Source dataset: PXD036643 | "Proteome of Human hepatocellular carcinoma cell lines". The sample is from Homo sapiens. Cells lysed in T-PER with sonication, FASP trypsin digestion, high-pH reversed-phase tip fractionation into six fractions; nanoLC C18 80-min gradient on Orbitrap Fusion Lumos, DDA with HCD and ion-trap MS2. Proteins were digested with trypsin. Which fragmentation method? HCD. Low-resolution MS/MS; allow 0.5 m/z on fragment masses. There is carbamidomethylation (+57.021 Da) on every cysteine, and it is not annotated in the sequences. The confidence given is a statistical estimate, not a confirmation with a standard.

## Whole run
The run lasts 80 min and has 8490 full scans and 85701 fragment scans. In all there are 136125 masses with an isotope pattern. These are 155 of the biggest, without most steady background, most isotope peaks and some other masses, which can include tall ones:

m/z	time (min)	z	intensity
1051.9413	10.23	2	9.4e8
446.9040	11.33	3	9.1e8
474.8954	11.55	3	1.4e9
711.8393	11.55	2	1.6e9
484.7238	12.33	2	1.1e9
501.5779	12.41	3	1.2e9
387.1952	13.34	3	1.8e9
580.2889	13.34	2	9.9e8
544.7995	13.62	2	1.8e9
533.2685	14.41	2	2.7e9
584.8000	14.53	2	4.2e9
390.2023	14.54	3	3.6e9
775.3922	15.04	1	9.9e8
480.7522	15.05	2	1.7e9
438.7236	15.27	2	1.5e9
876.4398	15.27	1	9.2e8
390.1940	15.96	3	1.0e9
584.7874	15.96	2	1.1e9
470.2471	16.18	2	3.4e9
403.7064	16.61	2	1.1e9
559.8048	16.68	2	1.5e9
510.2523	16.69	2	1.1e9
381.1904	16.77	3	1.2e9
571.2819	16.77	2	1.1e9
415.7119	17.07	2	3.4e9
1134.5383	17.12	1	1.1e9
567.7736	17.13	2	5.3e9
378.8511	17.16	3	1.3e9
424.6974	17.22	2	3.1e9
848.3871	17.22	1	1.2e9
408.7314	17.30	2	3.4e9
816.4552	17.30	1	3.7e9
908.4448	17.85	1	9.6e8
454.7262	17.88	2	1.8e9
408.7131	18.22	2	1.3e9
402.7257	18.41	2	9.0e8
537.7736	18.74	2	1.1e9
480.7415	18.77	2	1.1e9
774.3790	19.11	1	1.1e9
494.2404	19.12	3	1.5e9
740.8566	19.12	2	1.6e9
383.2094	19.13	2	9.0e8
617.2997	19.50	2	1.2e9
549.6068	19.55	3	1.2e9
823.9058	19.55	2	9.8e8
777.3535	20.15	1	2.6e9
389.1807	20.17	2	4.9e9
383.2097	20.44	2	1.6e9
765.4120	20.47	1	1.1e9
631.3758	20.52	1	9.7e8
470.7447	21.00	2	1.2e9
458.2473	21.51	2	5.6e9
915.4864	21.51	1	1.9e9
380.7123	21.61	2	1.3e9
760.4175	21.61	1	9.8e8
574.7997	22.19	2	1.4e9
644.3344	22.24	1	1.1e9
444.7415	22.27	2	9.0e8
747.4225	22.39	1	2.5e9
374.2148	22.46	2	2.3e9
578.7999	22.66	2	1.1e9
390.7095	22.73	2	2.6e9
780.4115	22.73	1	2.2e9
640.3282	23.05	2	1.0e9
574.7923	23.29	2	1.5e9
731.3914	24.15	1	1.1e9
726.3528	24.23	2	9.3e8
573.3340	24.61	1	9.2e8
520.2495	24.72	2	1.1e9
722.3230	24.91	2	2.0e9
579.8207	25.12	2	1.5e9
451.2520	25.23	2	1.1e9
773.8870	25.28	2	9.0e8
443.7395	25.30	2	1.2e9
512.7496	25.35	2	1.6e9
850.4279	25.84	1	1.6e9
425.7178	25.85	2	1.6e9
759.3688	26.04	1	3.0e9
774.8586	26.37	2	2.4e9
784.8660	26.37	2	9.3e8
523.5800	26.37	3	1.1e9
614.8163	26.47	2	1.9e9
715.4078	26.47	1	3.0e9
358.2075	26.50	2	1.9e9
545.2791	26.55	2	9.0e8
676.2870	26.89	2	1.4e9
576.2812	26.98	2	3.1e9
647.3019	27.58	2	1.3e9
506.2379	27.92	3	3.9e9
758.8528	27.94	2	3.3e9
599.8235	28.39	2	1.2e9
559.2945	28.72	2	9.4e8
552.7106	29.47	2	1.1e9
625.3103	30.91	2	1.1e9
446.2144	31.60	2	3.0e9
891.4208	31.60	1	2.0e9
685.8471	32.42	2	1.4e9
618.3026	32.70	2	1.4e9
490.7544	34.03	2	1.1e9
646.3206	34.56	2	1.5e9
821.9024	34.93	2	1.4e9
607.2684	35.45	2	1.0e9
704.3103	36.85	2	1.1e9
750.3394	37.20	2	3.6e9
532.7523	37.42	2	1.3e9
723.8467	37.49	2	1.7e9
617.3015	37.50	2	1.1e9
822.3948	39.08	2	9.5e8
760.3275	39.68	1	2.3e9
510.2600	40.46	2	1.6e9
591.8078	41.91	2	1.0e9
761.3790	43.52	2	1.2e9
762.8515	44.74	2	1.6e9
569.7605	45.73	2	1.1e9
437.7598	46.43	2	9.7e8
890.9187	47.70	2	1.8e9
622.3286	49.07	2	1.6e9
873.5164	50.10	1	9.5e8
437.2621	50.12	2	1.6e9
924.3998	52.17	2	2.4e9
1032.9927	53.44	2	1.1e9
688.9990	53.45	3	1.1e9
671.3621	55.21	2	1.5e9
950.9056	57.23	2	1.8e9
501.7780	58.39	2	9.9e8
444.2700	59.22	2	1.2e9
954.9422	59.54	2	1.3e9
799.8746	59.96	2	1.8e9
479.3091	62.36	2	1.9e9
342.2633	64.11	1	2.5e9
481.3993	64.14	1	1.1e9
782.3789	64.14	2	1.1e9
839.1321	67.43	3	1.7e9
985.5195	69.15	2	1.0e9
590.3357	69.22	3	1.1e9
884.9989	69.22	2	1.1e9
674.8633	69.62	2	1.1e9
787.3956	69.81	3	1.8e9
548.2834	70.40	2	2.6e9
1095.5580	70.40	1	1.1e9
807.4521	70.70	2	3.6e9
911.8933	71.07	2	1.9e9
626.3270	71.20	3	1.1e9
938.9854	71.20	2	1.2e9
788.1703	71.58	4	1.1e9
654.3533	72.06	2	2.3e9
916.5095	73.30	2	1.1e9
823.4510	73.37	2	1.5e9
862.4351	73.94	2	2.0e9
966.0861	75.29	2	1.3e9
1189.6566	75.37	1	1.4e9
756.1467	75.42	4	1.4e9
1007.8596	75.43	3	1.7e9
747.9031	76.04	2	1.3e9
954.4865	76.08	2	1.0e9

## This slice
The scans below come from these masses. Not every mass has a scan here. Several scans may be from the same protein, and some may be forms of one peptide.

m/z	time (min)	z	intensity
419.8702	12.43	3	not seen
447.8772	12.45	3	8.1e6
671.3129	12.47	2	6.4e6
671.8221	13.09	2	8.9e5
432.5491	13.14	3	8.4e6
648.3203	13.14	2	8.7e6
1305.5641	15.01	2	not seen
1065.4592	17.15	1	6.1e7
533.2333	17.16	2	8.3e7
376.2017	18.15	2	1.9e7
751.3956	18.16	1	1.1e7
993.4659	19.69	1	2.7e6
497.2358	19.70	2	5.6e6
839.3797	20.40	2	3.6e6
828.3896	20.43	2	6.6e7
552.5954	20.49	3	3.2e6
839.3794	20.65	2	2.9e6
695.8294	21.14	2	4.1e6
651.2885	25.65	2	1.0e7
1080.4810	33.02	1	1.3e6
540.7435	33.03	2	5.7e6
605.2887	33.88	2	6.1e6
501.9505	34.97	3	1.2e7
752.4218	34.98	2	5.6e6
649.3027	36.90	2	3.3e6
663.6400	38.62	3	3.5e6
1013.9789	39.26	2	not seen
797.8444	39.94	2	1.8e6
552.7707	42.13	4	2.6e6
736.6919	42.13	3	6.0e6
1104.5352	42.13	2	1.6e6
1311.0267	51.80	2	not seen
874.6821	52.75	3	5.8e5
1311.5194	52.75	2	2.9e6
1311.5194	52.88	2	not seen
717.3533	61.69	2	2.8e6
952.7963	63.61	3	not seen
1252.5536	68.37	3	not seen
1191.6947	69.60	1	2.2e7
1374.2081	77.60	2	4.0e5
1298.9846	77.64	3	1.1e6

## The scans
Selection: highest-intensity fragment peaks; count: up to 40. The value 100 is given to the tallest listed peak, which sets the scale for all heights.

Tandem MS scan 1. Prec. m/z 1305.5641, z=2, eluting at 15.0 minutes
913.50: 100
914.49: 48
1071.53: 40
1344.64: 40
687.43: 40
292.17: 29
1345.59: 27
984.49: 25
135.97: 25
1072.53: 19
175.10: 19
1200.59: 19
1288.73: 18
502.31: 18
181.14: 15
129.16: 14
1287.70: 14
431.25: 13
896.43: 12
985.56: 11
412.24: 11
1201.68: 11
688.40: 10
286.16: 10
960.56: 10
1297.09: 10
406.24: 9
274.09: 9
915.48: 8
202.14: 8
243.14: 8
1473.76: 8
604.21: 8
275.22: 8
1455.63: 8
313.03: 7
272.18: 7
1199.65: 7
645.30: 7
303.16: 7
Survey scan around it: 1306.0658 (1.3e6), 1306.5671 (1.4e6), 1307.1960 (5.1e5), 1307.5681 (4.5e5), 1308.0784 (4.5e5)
Fragment matches:
y8 913.50
y8 isotope 914.49
y10 1071.53
y13 1344.64
y6 687.43
b2 292.17
y13 isotope 1345.59
y9 984.49
y10 isotope 1072.53
y1 175.10
y11 1200.59
y4 502.31
y12 1287.70
y3 431.25
y8-NH3 896.43
y9 isotope 985.56
y11 isotope 1201.68
y6 isotope 688.40
y2-NH3 286.16
b3 406.24
b2-H2O 274.09
y14 1473.76
b5-H2O 604.21
y14-H2O 1455.63
y2 303.16
Call: YQNSESGEKNEGSESAPEGQAQQR
Estimated probability: 0.99
Next best: none close

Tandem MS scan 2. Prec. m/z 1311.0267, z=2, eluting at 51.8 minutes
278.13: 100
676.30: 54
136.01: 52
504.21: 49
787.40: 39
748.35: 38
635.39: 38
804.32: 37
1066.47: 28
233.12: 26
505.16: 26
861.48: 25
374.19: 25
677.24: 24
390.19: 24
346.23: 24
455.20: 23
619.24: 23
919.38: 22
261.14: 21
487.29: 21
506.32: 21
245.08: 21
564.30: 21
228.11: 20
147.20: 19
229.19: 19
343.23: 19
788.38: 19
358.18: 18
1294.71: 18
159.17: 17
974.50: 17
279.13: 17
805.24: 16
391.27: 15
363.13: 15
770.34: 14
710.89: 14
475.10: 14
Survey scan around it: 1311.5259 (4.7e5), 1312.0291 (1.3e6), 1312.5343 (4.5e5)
Fragment matches:
b2 278.13
y6 676.30
y4 504.21
b5 635.39
y7 804.32
y9 1066.47
b3-NH3 374.19
y6 isotope 677.24
y3 390.19
y5 619.24
y8 919.38
b2-NH3 261.14
y4-NH3 487.29
y1 147.20
imm. W 159.17
y7 isotope 805.24
a3 363.13
Call: YNLDEETTSAGSGDDFDQGDNGWK
Estimated probability: 0.99
Next best: none close

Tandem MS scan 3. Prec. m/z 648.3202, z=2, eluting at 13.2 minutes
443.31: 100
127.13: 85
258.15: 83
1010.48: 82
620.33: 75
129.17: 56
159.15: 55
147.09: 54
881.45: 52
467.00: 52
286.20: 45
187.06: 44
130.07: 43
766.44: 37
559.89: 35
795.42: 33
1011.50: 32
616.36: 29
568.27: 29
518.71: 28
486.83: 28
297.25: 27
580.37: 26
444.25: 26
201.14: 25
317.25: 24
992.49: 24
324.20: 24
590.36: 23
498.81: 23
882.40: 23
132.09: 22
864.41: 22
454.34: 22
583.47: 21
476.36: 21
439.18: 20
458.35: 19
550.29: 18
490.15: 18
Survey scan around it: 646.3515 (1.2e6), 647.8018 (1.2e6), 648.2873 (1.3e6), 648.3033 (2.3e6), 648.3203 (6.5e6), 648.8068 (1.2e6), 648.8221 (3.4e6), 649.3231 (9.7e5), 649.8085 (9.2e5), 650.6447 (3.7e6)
Fragment matches:
y4 443.31
a2 258.15
y9 1010.48
y1-H2O 129.17
imm. W 159.15
y1 147.09
y8 881.45
b2 286.20
y7 766.44
y9 isotope 1011.50
y5 580.37
y4 isotope 444.25
y9-H2O 992.49
y8 isotope 882.40
y8-NH3 864.41
Call: VWEDGEHPAKK
Estimated probability: 0.99
Next best: none close

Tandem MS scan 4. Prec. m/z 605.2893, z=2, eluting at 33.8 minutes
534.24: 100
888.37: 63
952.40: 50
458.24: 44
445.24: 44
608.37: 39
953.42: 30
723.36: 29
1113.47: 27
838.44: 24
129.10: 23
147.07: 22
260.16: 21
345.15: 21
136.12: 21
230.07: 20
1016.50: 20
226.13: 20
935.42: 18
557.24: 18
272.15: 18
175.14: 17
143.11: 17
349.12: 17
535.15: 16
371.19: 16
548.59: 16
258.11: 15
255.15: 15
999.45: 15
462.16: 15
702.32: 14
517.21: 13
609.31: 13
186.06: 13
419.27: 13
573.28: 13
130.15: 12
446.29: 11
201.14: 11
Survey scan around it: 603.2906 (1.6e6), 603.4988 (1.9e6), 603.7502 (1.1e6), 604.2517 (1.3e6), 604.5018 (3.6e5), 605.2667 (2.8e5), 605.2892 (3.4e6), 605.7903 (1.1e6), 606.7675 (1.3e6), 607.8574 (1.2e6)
Fragment matches:
y8 952.40
y4 445.24
y5 608.37
y8 isotope 953.42
y6 723.36
y7 838.44
y1-H2O 129.10
y1 147.07
y2 260.16
imm. Y 136.12
a3 230.07
y8-NH3 935.42
y3-NH3 371.19
b3 258.11
y5 isotope 609.31
y4 isotope 446.29
Call: SGINDDYGQLK
Estimated probability: 0.99
Next best: none close

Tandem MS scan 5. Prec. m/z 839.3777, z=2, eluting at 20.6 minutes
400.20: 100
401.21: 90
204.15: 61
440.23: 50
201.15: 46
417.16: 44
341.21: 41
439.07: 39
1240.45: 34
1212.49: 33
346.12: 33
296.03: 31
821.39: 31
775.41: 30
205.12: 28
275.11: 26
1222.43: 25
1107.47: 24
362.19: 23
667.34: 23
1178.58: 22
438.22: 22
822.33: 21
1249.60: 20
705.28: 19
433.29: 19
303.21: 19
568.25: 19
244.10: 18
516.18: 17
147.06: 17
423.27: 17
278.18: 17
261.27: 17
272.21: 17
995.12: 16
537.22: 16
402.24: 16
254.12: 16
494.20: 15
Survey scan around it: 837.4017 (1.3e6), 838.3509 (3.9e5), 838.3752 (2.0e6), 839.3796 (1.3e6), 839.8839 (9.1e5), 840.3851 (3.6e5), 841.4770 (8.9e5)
Fragment matches:
a2 201.15
y3 341.21
b13 1240.45
b13-H2O 1222.43
y11 1107.47
y12 1178.58
y4 438.22
y13 1249.60
y2 244.10
y1 147.06
a3 272.21
Call: EVAEAATGEDASSPPPK and a sodium ion in place of a proton (+21.982 Da), position not fixed by the fragments
Estimated probability: 0.90
Next best: none close

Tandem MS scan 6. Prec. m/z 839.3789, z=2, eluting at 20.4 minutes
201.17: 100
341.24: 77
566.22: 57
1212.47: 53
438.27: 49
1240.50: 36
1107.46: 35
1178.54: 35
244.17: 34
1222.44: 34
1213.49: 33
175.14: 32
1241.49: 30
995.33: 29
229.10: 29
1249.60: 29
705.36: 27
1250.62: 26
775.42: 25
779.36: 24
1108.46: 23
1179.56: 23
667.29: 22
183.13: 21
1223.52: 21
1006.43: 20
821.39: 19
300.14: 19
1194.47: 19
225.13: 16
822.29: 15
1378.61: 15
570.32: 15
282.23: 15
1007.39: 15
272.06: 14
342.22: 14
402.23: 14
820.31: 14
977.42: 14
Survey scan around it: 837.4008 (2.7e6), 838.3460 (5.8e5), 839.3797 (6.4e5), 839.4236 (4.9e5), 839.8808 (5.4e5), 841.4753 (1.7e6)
Same precursor as scan 5 and at about the same time. Shared peaks include scan 5's b13, y2, y3, y4, y11, y12 and y13.
Fragment matches:
a2 201.17
y3 341.24
y4 438.27
b13 1240.50
y11 1107.46
y12 1178.54
y2 244.17
b13-H2O 1222.44
b13 isotope 1241.49
b10 995.33
b2 229.10
y13 1249.60
y13 isotope 1250.62
y11 isotope 1108.46
y12 isotope 1179.56
b13-H2O isotope 1223.52
y10 1006.43
b3 300.14
y14 1378.61
b3-H2O 282.23
y10 isotope 1007.39
a3 272.06
y8 820.31
b10-H2O 977.42
Call: EVAEAATGEDASSPPPK + a sodium ion in place of a proton (+21.982 Da) (site open)
Estimated probability: 0.90
Next best: none close

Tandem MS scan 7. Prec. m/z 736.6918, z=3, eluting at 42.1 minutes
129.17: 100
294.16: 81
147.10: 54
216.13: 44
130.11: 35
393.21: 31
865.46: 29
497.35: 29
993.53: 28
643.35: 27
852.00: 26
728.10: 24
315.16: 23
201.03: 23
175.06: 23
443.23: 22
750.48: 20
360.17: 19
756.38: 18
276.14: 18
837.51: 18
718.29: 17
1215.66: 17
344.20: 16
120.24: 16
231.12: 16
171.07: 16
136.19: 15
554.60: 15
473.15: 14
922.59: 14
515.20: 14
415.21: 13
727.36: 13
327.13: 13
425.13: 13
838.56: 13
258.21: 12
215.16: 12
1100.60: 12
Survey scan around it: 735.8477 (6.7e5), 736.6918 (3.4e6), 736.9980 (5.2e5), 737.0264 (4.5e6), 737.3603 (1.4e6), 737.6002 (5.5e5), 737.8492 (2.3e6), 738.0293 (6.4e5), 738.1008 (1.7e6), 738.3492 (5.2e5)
Fragment matches:
y1-H2O 129.17
y2 294.16
y1 147.10
b2 216.13
y3 393.21
y7 865.46
y8 2+ or b5-NH3 497.35
y8 993.53
b6 643.35
b15 2+ 852.00
b4 443.23
y6 750.48
b7 756.38
y2-H2O 276.14
y12-NH3 2+ or y12-H2O 2+ 718.29
b11 1215.66
b3 344.20
y9 2+ 554.60
b3-NH3 327.13
b10 1100.60
Call: KSQVAELNDDDKDDEIVFK
Estimated probability: 0.99
Next best: none close

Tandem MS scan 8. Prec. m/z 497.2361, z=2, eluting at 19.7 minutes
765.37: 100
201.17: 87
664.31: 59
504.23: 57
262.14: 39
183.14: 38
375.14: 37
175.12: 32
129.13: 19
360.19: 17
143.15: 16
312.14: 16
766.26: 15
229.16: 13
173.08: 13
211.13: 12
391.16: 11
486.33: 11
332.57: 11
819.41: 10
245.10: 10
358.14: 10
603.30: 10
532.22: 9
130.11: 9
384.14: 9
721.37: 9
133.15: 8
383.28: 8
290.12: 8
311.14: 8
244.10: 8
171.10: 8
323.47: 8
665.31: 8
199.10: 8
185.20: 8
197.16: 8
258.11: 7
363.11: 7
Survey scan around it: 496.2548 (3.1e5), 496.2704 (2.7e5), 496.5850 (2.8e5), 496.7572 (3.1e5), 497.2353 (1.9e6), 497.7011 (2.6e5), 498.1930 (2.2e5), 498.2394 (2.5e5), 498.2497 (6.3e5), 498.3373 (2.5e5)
Fragment matches:
y6 765.37
a2 201.17
y5 664.31
y4 504.23
y2 262.14
y3 375.14
y1 175.12
b3-H2O 312.14
y6 isotope 766.26
b2 229.16
b2-H2O 211.13
y4-H2O 486.33
y5 2+ 332.57
b7 819.41
y2-NH3 245.10
y3-NH3 358.14
y6 2+ 383.28
y2-H2O 244.10
y5 isotope 665.31
Call: EVTCEISR
Estimated probability: 0.99
Next best: none close

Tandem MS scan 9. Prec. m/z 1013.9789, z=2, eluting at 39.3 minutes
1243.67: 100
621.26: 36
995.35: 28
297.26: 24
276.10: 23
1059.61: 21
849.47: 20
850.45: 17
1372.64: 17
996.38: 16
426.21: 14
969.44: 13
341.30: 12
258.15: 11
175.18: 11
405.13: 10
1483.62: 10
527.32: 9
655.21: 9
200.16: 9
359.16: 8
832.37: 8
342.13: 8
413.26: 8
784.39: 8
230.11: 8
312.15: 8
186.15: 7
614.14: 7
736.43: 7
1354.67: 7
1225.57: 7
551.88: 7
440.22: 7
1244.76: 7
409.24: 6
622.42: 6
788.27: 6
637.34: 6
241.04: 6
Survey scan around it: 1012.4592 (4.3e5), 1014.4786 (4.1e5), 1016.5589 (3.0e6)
Fragment matches:
y11 1243.67
y5 621.26
b3 297.26
y2 276.10
y9 1059.61
y7 849.47
y12 1372.64
b4 426.21
y2-H2O 258.15
y1 175.18
y3 405.13
b5 527.32
b6 655.21
y7-NH3 832.37
b7 784.39
y6 736.43
y12-H2O 1354.67
y11-H2O 1225.57
y11 isotope 1244.76
b4-NH3 409.24
b6-H2O 637.34
Call: PAQETQEPSPILDSEETR
Estimated probability: 0.99
Next best: none close

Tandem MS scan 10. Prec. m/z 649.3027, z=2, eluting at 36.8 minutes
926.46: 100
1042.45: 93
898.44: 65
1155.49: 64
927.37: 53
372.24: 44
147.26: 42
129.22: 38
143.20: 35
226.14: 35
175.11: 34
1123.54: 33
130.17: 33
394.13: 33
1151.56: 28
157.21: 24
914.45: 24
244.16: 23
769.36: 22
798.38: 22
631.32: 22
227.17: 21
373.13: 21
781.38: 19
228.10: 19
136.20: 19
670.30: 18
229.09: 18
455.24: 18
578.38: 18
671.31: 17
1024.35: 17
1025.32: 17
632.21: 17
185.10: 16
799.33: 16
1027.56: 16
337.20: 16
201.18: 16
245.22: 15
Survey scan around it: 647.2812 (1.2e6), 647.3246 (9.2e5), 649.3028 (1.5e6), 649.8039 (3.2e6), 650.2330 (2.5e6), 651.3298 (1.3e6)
Fragment matches:
b8 926.46
y8 1042.45
y9 1155.49
y3 372.24
y1 147.26
y1-H2O 129.22
b2 143.20
b10 1151.56
y6 798.38
y6-NH3 781.38
y5 670.30
y7-H2O 2+ 455.24
y9 2+ 578.38
y8-H2O 1024.35
Call: AALDEQFEPQK, carrying a sodium ion in place of a proton (+21.982 Da) at an undetermined site
Estimated probability: 0.90
Next best: none close

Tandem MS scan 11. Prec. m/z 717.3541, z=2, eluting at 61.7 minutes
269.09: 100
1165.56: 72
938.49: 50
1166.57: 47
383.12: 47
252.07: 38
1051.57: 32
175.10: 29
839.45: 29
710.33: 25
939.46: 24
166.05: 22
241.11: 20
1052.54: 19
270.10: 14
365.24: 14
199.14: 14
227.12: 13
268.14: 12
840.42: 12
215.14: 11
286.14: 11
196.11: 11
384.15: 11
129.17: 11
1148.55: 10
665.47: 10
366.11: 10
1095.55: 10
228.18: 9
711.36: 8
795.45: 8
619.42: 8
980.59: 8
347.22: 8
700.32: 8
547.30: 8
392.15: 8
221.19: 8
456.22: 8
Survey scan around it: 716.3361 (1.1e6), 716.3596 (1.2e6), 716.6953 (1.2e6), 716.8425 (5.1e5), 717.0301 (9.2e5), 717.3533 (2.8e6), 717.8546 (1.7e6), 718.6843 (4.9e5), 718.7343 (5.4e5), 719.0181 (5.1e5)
Fragment matches:
b2 269.09
y9 1165.56
y7 938.49
y9 isotope 1166.57
b3 383.12
y8 1051.57
y1 175.10
y6 839.45
y5 710.33
y7 isotope 939.46
a2 241.11
y8 isotope 1052.54
b3-H2O 365.24
y6 isotope 840.42
y2-NH3 286.14
b3 isotope 384.15
y9-NH3 1148.55
y5 isotope 711.36
y4 547.30
Call: MHNIVEYMLQR
Estimated probability: 0.99
Next best: none close

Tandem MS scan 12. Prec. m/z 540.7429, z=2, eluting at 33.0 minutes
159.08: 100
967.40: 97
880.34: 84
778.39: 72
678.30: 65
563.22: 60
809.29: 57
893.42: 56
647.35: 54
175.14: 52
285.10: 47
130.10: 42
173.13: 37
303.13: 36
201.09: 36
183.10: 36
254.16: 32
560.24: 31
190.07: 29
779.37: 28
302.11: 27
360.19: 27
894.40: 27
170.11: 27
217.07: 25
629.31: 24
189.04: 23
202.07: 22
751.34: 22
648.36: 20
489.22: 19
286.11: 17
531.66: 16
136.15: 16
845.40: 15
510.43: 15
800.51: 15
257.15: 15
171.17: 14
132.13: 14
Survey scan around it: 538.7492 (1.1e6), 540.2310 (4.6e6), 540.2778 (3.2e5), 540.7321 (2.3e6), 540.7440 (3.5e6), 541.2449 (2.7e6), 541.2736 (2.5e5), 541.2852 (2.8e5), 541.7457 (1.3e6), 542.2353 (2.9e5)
Fragment matches:
y8 967.40
y7 880.34
b7 778.39
y5 678.30
y4 563.22
y6 809.29
y1 175.14
y2-H2O 285.10
a2 173.13
y2 303.13
b2 201.09
b2-H2O 183.10
b3-H2O 254.16
b7 isotope 779.37
precursor-H2O 2+ 531.66
Call: LSAMDMEQR
Estimated probability: 0.99
Next best: none close

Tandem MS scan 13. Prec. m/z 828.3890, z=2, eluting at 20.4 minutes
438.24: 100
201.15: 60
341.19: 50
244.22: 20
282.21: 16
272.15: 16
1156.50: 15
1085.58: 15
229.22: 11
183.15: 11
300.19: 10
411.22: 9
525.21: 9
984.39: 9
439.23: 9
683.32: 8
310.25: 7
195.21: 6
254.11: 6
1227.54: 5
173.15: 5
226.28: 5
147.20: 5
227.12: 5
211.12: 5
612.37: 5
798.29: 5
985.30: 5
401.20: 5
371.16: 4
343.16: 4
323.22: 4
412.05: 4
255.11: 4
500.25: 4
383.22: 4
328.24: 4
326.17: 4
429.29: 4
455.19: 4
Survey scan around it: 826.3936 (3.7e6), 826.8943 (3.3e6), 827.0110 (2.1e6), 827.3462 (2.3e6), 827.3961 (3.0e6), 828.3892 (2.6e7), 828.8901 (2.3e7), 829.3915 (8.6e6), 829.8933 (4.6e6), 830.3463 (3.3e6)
Compared with scan 5, the neutral mass is about 21.98 Da lighter. Recurring here: that scan's y1, y2, y3 and y4. Shifted by that mass: scan 5's y11 to 1085.58, y12 to 1156.50, y13 to 1227.54.
Fragment matches:
y4 438.24
a2 201.15
y3 341.19
y2 244.22
b3-H2O 282.21
a3 272.15
y12 1156.50
y11 1085.58
b2 229.22
b3 300.19
b4-H2O 411.22
y5 525.21
y10 984.39
y4 isotope 439.23
y7 683.32
y13 1227.54
y2-H2O 226.28
y1 147.20
b2-H2O 211.12
y6 612.37
y8 798.29
y10 isotope 985.30
a4 401.20
y3-H2O 323.22
b5 500.25
b4 429.29
y9-H2O 2+ 455.19
Call: EVAEAATGEDASSPPPK
Estimated probability: 0.99
Next best: none close

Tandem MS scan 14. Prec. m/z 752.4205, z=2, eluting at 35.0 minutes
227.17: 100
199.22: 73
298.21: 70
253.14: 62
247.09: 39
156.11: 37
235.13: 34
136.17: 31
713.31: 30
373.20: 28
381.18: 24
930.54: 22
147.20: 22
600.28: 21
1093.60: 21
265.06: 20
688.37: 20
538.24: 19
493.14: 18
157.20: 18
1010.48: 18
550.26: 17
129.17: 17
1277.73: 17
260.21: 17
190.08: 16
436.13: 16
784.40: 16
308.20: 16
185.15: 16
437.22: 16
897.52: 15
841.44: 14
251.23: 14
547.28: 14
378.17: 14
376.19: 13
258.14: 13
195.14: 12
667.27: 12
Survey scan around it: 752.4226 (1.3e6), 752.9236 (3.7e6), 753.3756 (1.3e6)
Fragment matches:
b2 227.17
a2 199.22
b3 298.21
y2 253.14
y1 156.11
y2-H2O 235.13
imm. Y 136.17
y3 381.18
y8 930.54
y9 1093.60
y6 or b6 688.37
b9 1010.48
y11 1277.73
y9 2+ 547.28
Call: LLALYNQGHIKPH
Estimated probability: 0.99
Next best: none close

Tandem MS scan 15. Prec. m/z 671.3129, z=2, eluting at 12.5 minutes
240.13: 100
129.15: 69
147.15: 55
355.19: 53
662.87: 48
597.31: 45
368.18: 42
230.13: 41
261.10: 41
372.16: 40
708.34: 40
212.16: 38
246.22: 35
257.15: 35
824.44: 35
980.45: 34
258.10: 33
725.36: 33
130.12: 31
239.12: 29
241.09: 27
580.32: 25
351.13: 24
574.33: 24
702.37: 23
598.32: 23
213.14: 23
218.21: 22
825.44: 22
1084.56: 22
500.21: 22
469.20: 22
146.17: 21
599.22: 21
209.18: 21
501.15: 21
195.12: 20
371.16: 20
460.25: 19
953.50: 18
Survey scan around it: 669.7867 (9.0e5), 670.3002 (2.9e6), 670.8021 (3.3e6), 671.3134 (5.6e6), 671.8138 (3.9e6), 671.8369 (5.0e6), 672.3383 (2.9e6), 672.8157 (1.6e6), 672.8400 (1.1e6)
Fragment matches:
b2-H2O 240.13
y1-H2O 129.15
y1 147.15
y3 355.19
y5 597.31
a2 230.13
b3-NH3 372.16
y7 824.44
y6 725.36
y5-NH3 580.32
y5 isotope 598.32
y2 218.21
y7 isotope 825.44
y9 1084.56
b4-H2O 500.21
b3-H2O 371.16
y8 953.50
Call: QEMEVQNQHAK
Estimated probability: 0.99
Next best: none close

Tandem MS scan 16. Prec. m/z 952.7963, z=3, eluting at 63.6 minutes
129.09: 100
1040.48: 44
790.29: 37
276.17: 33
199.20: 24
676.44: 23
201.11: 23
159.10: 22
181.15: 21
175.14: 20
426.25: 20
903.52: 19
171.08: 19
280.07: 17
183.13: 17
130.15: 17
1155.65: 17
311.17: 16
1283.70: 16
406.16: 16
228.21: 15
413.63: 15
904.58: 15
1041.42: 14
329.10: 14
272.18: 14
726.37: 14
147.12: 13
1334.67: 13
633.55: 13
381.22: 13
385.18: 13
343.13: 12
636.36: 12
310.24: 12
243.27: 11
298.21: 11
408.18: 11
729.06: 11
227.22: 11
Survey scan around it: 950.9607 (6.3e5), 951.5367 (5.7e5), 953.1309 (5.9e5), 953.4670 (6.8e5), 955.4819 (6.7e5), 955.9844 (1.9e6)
Fragment matches:
y9 1040.48
y7 790.29
y2 276.17
y6 676.44
a2 201.11
y1 175.14
a4 426.25
y8 903.52
y10 1155.65
y11 1283.70
y9 isotope 1041.42
b6-H2O 636.36
y5 2+ 310.24
Call: EVKPTVQCICMNLQDHLNGLTETR
Estimated probability: 0.90
Next best: none close

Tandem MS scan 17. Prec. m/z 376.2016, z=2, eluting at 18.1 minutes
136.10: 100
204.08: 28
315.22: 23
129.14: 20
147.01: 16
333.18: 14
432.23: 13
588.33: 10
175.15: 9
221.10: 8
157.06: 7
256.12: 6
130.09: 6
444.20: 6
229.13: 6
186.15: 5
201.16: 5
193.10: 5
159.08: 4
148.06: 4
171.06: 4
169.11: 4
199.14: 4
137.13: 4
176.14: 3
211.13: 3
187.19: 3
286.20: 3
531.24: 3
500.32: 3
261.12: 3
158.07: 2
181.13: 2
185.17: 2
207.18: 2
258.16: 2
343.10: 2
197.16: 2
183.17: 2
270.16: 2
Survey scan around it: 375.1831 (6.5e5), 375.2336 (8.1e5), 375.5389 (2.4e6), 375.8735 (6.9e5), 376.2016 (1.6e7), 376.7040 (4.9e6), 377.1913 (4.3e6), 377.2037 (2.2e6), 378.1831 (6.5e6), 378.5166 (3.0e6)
Fragment matches:
y2 204.08
y3-H2O 315.22
y1-H2O 129.14
y1 147.01
y3 333.18
y4 432.23
y6 588.33
b2 221.10
y2-H2O 186.15
a2 193.10
Call: YGVVEGK
Estimated probability: 0.99
Next best: none close

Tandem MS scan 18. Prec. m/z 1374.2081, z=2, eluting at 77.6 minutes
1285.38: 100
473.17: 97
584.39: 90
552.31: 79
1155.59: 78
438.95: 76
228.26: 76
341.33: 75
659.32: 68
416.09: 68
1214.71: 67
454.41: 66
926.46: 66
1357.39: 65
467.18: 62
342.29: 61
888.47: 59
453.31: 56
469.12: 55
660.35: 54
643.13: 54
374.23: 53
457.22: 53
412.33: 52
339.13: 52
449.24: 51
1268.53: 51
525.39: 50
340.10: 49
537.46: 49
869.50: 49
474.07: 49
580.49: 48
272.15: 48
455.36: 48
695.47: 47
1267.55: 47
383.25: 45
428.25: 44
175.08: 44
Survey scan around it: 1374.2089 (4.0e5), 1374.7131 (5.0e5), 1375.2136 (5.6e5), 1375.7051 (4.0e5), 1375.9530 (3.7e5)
Fragment matches:
y5 473.17
b2 228.26
b3 341.33
y6 659.32
y4 416.09
y9 926.46
y8 869.50
Call: VQLGGLGTAPLNQWVSEAGPLWGGPDK
Estimated probability: 0.90
Next best: none close

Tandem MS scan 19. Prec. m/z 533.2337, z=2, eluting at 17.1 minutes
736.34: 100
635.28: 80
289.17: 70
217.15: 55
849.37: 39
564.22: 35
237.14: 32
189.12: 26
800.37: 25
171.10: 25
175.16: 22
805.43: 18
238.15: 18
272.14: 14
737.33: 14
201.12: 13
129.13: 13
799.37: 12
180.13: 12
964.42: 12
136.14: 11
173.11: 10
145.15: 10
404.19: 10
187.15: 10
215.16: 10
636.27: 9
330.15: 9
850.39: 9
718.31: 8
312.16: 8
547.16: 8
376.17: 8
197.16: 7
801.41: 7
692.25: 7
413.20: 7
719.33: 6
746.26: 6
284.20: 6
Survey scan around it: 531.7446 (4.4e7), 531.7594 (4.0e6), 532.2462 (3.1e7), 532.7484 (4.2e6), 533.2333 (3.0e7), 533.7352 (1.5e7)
Fragment matches:
y6 736.34
y5 635.28
y2 289.17
b2 217.15
y7 849.37
y4 564.22
a2 189.12
y1 175.16
y2-NH3 272.14
y6 isotope 737.33
y8 964.42
y3 404.19
y5 isotope 636.27
b3 330.15
y7 isotope 850.39
y6-H2O 718.31
b3-H2O 312.16
y4-NH3 547.16
b4-H2O 413.20
Call: TDLTACDNR
Estimated probability: 0.99
Next best: none close

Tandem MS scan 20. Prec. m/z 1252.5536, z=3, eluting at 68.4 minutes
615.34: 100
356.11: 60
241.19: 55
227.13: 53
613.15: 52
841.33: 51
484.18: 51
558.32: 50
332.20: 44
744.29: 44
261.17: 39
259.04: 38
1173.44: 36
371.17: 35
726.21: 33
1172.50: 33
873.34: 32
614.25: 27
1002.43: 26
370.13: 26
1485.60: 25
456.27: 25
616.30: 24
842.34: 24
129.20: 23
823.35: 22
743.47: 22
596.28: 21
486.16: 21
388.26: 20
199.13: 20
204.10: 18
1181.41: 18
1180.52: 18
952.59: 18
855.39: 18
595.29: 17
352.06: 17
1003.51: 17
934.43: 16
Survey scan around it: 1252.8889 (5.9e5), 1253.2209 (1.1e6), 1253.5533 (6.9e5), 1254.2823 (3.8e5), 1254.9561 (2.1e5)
Fragment matches:
y7 615.34
b2 227.13
y6 558.32
y4 332.20
y8 744.29
y3 261.17
y12 1172.50
y9 873.34
y10 1002.43
y15 1485.60
y7 isotope 616.30
y1-H2O 129.20
b7 823.35
y15 2+ 743.47
a2 199.13
y2 204.10
b10 1180.52
b8 952.59
y9-H2O 855.39
y10 isotope 1003.51
b8-H2O 934.43
Call: EPIPEEQELDFQGLEEEEEPSEGLEEEGPEAGGK
Estimated probability: 0.90
Next best: none close

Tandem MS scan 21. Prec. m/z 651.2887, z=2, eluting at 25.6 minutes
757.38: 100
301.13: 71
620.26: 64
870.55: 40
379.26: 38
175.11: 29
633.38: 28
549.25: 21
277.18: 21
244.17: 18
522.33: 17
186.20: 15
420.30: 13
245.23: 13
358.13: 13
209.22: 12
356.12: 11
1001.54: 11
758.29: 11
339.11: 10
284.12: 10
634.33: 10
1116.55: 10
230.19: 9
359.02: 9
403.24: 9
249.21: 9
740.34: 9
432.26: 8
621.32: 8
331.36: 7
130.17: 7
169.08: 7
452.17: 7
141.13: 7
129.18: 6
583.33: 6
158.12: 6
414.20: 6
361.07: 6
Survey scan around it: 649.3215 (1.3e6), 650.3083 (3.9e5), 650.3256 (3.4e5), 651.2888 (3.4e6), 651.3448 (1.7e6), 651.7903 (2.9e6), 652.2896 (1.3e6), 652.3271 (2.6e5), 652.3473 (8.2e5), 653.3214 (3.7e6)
Fragment matches:
y2 244.17
b5-NH3 522.33
b7 2+ 356.12
a3 339.11
b2 230.19
y3 331.36
y1-NH3 130.17
y1-H2O 129.18
Call: NDHDGDGFISPK
Estimated probability: 0.45
Next best: NSEHDPPYWR isolated at M+1 [0.15]
Different peptides fit this precursor.

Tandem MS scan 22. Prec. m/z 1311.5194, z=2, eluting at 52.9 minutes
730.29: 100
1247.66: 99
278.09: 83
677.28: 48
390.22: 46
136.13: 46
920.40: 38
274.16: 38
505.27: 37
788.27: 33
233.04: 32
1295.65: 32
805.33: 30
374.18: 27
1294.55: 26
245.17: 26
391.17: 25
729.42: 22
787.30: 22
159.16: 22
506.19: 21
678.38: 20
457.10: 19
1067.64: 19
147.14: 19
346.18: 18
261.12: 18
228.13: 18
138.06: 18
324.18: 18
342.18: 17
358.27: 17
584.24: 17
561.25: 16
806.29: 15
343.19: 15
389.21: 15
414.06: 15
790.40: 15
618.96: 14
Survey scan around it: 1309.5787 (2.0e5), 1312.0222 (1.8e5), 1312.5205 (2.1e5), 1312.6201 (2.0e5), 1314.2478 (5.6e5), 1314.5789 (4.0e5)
Against scan 2, this peptide measures about 0.99 Da heavier. The peaks in common include that scan's b2, y1 and y3.
Fragment matches:
b2 278.09
y6 677.28
y3 390.22
y8 920.40
y4 505.27
y7 805.33
b3-NH3 374.18
b3 391.17
y7-H2O 787.30
imm. W 159.16
b4 506.19
y6 isotope 678.38
y9 1067.64
y1 147.14
b2-NH3 261.12
y7 isotope 806.29
Call: YNLDEETTSAGSGDDFDQGDN[Deamidated]GWK
Estimated probability: 0.90
Next best: none close

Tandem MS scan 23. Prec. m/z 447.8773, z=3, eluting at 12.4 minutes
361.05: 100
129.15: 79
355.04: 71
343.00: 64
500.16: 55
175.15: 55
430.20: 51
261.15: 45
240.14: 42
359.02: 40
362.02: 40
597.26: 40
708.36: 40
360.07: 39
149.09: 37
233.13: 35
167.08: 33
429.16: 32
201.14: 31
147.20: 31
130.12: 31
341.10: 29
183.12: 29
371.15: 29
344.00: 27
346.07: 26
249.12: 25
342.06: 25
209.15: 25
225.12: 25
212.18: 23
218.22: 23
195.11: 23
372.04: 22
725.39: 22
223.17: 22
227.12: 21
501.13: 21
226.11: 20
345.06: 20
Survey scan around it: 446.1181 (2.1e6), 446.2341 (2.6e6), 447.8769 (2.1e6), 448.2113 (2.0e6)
The same neutral mass as scan 15, in a different charge state and at about the same time. Recurring here: that scan's y1, y2, y3, y5 and y6.
Fragment matches:
a3 361.05
y1-H2O 129.15
y3 355.04
b7 2+ 430.20
y5 597.26
y1 147.20
b3-H2O 371.15
y2 218.22
y6 725.39
Call: QEMEVQNQHAK
Estimated probability: 0.99
Next best: none close

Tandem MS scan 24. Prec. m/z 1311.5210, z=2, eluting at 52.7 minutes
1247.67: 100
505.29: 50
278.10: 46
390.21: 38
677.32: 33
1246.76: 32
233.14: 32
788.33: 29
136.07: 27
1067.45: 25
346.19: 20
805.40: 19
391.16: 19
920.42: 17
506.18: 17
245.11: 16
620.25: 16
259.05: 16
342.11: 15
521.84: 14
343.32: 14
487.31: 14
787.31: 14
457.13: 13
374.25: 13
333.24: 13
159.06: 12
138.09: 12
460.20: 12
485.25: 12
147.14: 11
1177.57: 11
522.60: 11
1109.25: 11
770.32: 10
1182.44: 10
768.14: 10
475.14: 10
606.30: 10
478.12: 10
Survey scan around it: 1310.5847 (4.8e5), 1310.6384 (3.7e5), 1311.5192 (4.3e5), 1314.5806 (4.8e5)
The same precursor as scan 22 and at about the same time. The peaks in common include that scan's b4, y1, y3, y4, y6, y7, y8 and y9.
Fragment matches:
y4 505.29
b2 278.10
y3 390.21
y6 677.32
y7-NH3 788.33
y9 1067.45
y7 805.40
b3 391.16
y8 920.42
b4 506.18
y5 620.25
y4-H2O 487.31
y7-H2O 787.31
b3-NH3 374.25
y2 333.24
imm. W 159.06
y1 147.14
y10 1182.44
Call: YNLDEETTSAGSGDDFDQGDN[Deamidated]GWK
Estimated probability: 0.99
Next best: none close

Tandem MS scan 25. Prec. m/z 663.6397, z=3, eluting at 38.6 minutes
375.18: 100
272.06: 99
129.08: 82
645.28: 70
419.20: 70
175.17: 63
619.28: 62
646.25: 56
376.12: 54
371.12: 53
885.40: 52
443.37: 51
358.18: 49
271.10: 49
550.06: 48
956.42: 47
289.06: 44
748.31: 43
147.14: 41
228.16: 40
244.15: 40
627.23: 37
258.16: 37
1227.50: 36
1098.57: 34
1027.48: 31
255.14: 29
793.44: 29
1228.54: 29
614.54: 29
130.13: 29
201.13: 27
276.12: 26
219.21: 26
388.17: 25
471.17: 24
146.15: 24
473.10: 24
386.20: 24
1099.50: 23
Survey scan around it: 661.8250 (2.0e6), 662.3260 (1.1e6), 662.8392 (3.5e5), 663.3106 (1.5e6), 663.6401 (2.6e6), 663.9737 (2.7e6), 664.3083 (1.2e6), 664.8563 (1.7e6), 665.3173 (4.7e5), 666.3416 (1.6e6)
Fragment matches:
b2-NH3 272.06
y1-H2O 129.08
b5-H2O 645.28
y5 619.28
b3-NH3 371.12
y7 885.40
b2-H2O 271.10
y10 2+ 550.06
y8 956.42
b2 289.06
y6 748.31
y1 147.14
y11 1227.50
y10 1098.57
y9 1027.48
y11 isotope 1228.54
y11 2+ 614.54
b3 388.17
b8-H2O 2+ or b8-NH3 2+ 473.10
y3-NH3 386.20
y10 isotope 1099.50
Call: QCVQFVEAAAHESEQQK
Estimated probability: 0.99
Next best: none close

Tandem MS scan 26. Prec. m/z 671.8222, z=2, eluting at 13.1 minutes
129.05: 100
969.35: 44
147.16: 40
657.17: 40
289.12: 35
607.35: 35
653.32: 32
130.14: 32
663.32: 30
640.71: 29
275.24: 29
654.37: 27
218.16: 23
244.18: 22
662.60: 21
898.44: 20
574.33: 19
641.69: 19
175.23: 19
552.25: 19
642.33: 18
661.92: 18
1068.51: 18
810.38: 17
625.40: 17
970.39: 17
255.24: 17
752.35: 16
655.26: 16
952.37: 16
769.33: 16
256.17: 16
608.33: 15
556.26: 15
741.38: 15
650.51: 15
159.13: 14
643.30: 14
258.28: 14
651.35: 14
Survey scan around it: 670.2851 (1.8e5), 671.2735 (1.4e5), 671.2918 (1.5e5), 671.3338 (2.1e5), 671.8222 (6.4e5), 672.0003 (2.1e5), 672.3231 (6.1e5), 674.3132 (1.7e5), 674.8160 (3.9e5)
Fragment matches:
y1-H2O 129.05
b9 969.35
y1 147.16
b3 289.12
y2 275.24
b2 218.16
b8 898.44
y5 574.33
b10 1068.51
y7 810.38
b9 isotope 970.39
b7 769.33
a7 741.38
y2-NH3 258.28
Call: CGAEDHVEAVKK
Estimated probability: 0.99
Next best: none close

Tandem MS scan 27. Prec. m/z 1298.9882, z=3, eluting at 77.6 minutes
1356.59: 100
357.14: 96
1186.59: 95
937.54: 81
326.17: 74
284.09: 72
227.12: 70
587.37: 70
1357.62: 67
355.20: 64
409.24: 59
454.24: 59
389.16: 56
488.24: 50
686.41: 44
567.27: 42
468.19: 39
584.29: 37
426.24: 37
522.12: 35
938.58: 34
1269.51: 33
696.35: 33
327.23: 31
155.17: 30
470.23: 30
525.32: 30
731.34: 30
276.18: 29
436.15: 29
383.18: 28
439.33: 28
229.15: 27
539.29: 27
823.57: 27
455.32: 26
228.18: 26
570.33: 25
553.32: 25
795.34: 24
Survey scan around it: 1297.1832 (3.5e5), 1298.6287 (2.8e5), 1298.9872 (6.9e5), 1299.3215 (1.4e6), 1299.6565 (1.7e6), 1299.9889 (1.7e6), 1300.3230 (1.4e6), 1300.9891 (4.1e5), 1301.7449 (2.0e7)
Fragment matches:
y12 1356.59
y8 937.54
y5 587.37
y12 isotope 1357.62
b5 454.24
y3 389.16
y4 488.24
y6 686.41
y8 isotope 938.58
y11 1269.51
a6 525.32
y2 276.18
b5-H2O 436.15
y7 823.57
y5-NH3 570.33
b6 553.32
b8 795.34
Call: VAGPEVLEPMQLNFFLSNPVEQVSCGDNHVVVLTR
Estimated probability: 0.90
Next best: none close

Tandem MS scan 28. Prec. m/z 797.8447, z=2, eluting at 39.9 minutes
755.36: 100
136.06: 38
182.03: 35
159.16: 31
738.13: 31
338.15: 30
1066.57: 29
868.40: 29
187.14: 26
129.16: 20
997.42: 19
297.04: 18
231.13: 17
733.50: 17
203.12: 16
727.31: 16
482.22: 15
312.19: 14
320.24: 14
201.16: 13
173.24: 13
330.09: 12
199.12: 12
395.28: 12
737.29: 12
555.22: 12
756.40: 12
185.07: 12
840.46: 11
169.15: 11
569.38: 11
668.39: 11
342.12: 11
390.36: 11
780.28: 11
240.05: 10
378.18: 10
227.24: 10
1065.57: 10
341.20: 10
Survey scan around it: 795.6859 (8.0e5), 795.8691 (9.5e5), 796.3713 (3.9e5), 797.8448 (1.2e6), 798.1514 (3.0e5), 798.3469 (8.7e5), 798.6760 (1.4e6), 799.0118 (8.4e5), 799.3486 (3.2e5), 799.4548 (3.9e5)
Fragment matches:
b8 755.36
imm. Y 136.06
y1 182.03
b3 338.15
b9 868.40
b10 997.42
y2 297.04
y6 727.31
b5 482.22
b3-H2O 320.24
b2 201.16
a2 173.24
b4 395.28
b8-H2O 737.29
b8 isotope 756.40
b6 569.38
b8 2+ or b4-NH3 378.18
Call: SLHGSSGEIESVDDY
Estimated probability: 0.99
Next best: none close

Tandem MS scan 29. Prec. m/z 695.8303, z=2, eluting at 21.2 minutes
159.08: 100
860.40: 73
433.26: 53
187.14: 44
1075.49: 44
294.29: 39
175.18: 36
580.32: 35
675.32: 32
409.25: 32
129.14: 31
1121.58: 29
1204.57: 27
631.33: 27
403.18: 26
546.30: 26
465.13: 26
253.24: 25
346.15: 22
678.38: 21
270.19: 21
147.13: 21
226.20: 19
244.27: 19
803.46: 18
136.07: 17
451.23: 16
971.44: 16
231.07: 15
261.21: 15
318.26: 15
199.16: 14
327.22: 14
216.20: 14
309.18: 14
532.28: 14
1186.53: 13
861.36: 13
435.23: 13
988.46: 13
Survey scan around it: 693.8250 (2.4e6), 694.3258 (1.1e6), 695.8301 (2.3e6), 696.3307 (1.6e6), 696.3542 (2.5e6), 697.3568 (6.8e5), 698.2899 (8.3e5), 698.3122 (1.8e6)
Fragment matches:
a2 159.08
y8 860.40
y4 433.26
b2 187.14
y10 1075.49
y1 175.18
y6 675.32
y11 1204.57
b4 403.18
y5 546.30
y3 346.15
y7 803.46
y9-NH3 971.44
y11-H2O 1186.53
y8 isotope 861.36
y9 988.46
Call: SVESQGQEISGNR
Estimated probability: 0.99
Next best: none close

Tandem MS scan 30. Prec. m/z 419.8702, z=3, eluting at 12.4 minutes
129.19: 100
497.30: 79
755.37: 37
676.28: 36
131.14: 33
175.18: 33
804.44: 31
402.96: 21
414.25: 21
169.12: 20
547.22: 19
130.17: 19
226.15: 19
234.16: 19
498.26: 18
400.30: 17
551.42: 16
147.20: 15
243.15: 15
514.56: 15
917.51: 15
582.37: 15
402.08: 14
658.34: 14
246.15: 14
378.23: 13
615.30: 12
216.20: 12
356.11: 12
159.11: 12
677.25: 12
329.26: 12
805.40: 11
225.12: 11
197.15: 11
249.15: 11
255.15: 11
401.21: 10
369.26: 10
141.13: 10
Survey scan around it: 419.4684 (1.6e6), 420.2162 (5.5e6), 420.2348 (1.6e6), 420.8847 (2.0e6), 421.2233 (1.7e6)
Fragment matches:
y5 497.30
y1 175.18
precursor-H2O 3+ 414.25
b2-NH3 169.12
b3-NH3 226.15
y5 isotope 498.26
y4 400.30
b3 243.15
b7-H2O 615.30
b4-H2O 356.11
y3 329.26
b3-H2O 225.12
y5 2+ 249.15
y2-NH3 255.15
Call: QGGMDGSKPAGPR
Estimated probability: 0.90
Next best: none close

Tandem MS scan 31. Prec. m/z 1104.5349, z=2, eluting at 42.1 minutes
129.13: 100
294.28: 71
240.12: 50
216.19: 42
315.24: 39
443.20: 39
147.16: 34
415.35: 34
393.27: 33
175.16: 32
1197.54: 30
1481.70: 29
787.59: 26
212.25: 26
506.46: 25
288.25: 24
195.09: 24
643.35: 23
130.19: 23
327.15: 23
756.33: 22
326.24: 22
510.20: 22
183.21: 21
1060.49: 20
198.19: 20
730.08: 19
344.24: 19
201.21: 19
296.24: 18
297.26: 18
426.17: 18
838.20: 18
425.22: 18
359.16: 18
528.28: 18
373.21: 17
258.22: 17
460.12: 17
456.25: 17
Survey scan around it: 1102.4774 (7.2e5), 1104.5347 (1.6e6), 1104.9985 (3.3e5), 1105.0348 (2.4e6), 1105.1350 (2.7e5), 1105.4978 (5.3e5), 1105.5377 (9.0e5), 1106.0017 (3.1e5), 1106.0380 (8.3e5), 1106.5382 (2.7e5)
The same neutral mass as scan 7, at another charge and at about the same time. Recurring here: scan 7's b2, b3, b4, b6, b7, y1, y2 and y3.
Fragment matches:
y1-H2O 129.13
y2 294.28
b2 216.19
b4 443.20
y1 147.16
a4 415.35
y3 393.27
b11-H2O 1197.54
b14 2+ 787.59
y4 506.46
b6 643.35
b3-NH3 327.15
b7 756.33
b3-H2O 326.24
b2-H2O 198.19
b13 2+ 730.08
b3 344.24
b4-NH3 426.17
b4-H2O 425.22
Call: KSQVAELNDDDKDDEIVFK
Estimated probability: 0.99
Next best: none close

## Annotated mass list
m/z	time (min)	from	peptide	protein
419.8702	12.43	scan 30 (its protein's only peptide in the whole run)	QGGMDGSKPAGPR	ASB9 (rests on one peptide)
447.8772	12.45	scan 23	QEMEVQNQHAK	NBN
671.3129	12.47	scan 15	QEMEVQNQHAK	NBN
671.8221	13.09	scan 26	CGAEDHVEAVKK	AARSD1
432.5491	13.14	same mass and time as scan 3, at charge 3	VWEDGEHPAKK	PUS1
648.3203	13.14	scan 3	VWEDGEHPAKK	PUS1
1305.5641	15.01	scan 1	YQNSESGEKNEGSESAPEGQAQQR	YBX1
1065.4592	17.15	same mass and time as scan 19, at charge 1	TDLTACDNR	NUDCD1
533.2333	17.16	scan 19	TDLTACDNR	NUDCD1
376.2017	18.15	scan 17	YGVVEGK	TIGAR
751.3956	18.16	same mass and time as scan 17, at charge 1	YGVVEGK	TIGAR
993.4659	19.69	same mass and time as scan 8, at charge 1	EVTCEISR	TAPBPL
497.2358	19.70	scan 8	EVTCEISR	TAPBPL
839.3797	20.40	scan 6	EVAEAATGEDASSPPPK, carrying a sodium ion in place of a proton (+21.982 Da) at an undetermined site	VAT1
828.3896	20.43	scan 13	EVAEAATGEDASSPPPK	VAT1
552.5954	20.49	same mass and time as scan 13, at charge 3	EVAEAATGEDASSPPPK	VAT1
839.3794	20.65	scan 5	EVAEAATGEDASSPPPK plus a sodium ion in place of a proton (+21.982 Da), site not determined	VAT1
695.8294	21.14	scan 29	SVESQGQEISGNR	PDE4DIP (or a close relative)
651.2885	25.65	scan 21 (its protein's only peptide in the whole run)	NDHDGDGFISPK (only a guess)	FKBP7, if the peptide is right (rests on one peptide)
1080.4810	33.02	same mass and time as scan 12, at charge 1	LSAMDMEQR	GLS
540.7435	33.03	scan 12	LSAMDMEQR	GLS
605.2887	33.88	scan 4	SGINDDYGQLK	NBN
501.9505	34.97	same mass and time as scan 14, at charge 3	LLALYNQGHIKPH	VAT1
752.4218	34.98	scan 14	LLALYNQGHIKPH	VAT1
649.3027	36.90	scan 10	AALDEQFEPQK and a sodium ion in place of a proton (+21.982 Da), position not fixed by the fragments	HPGD
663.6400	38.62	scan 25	QCVQFVEAAAHESEQQK	PDE4DIP (or a close relative)
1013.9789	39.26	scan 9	PAQETQEPSPILDSEETR	DBN1
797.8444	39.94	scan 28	SLHGSSGEIESVDDY	GIGYF1
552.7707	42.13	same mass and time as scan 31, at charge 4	KSQVAELNDDDKDDEIVFK	NIFK
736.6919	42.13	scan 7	KSQVAELNDDDKDDEIVFK	NIFK
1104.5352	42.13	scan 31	KSQVAELNDDDKDDEIVFK	NIFK
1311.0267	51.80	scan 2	YNLDEETTSAGSGDDFDQGDNGWK	TM9SF1
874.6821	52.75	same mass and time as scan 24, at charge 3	YNLDEETTSAGSGDDFDQGDN[Deamidated]GWK	TM9SF1
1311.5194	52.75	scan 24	YNLDEETTSAGSGDDFDQGDN[Deamidated]GWK	TM9SF1
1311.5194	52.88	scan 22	YNLDEETTSAGSGDDFDQGDN[Deamidated]GWK	TM9SF1
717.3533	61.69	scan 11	MHNIVEYMLQR	TNPO1
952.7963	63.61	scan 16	EVKPTVQCICMNLQDHLNGLTETR	TIGAR
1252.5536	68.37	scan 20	EPIPEEQELDFQGLEEEEEPSEGLEEEGPEAGGK	GIGYF1
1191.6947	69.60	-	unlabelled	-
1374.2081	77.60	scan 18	VQLGGLGTAPLNQWVSEAGPLWGGPDK	GIGYF1
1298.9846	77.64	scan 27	VAGPEVLEPMQLNFFLSNPVEQVSCGDNHVVVLTR	NEK9

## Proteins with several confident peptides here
- Scans 4, 15 and 23: 2 peptides of Nibrin (NBN, O60934). These scans cover residues 673-683 and 725-735 of its 754 residues.
- Scans 5, 6, 13 and 14: 2 peptides of Synaptic vesicle membrane protein VAT-1 homolog (VAT1, Q99536). These scans cover residues 6-22 and 345-357 of its 393 residues.
- Scans 16 and 17: 2 peptides of Fructose-2,6-bisphosphatase TIGAR (TIGAR, Q9NQ88). These scans cover residues 92-98 and 247-270 of its 270 residues.
- Scans 18, 20 and 28: 3 peptides of GRB10-interacting GYF protein 1 (GIGYF1, O75420). These scans cover residues 321-354, 804-830 and 1021-1035 of its 1035 residues.
- Scans 25 and 29: 2 peptides of Isoform 2 of Myomegalin (PDE4DIP, Q5VU43-2). These scans cover residues 537-553 and 1006-1018 of its 1132 residues. Each could also come from a close relative.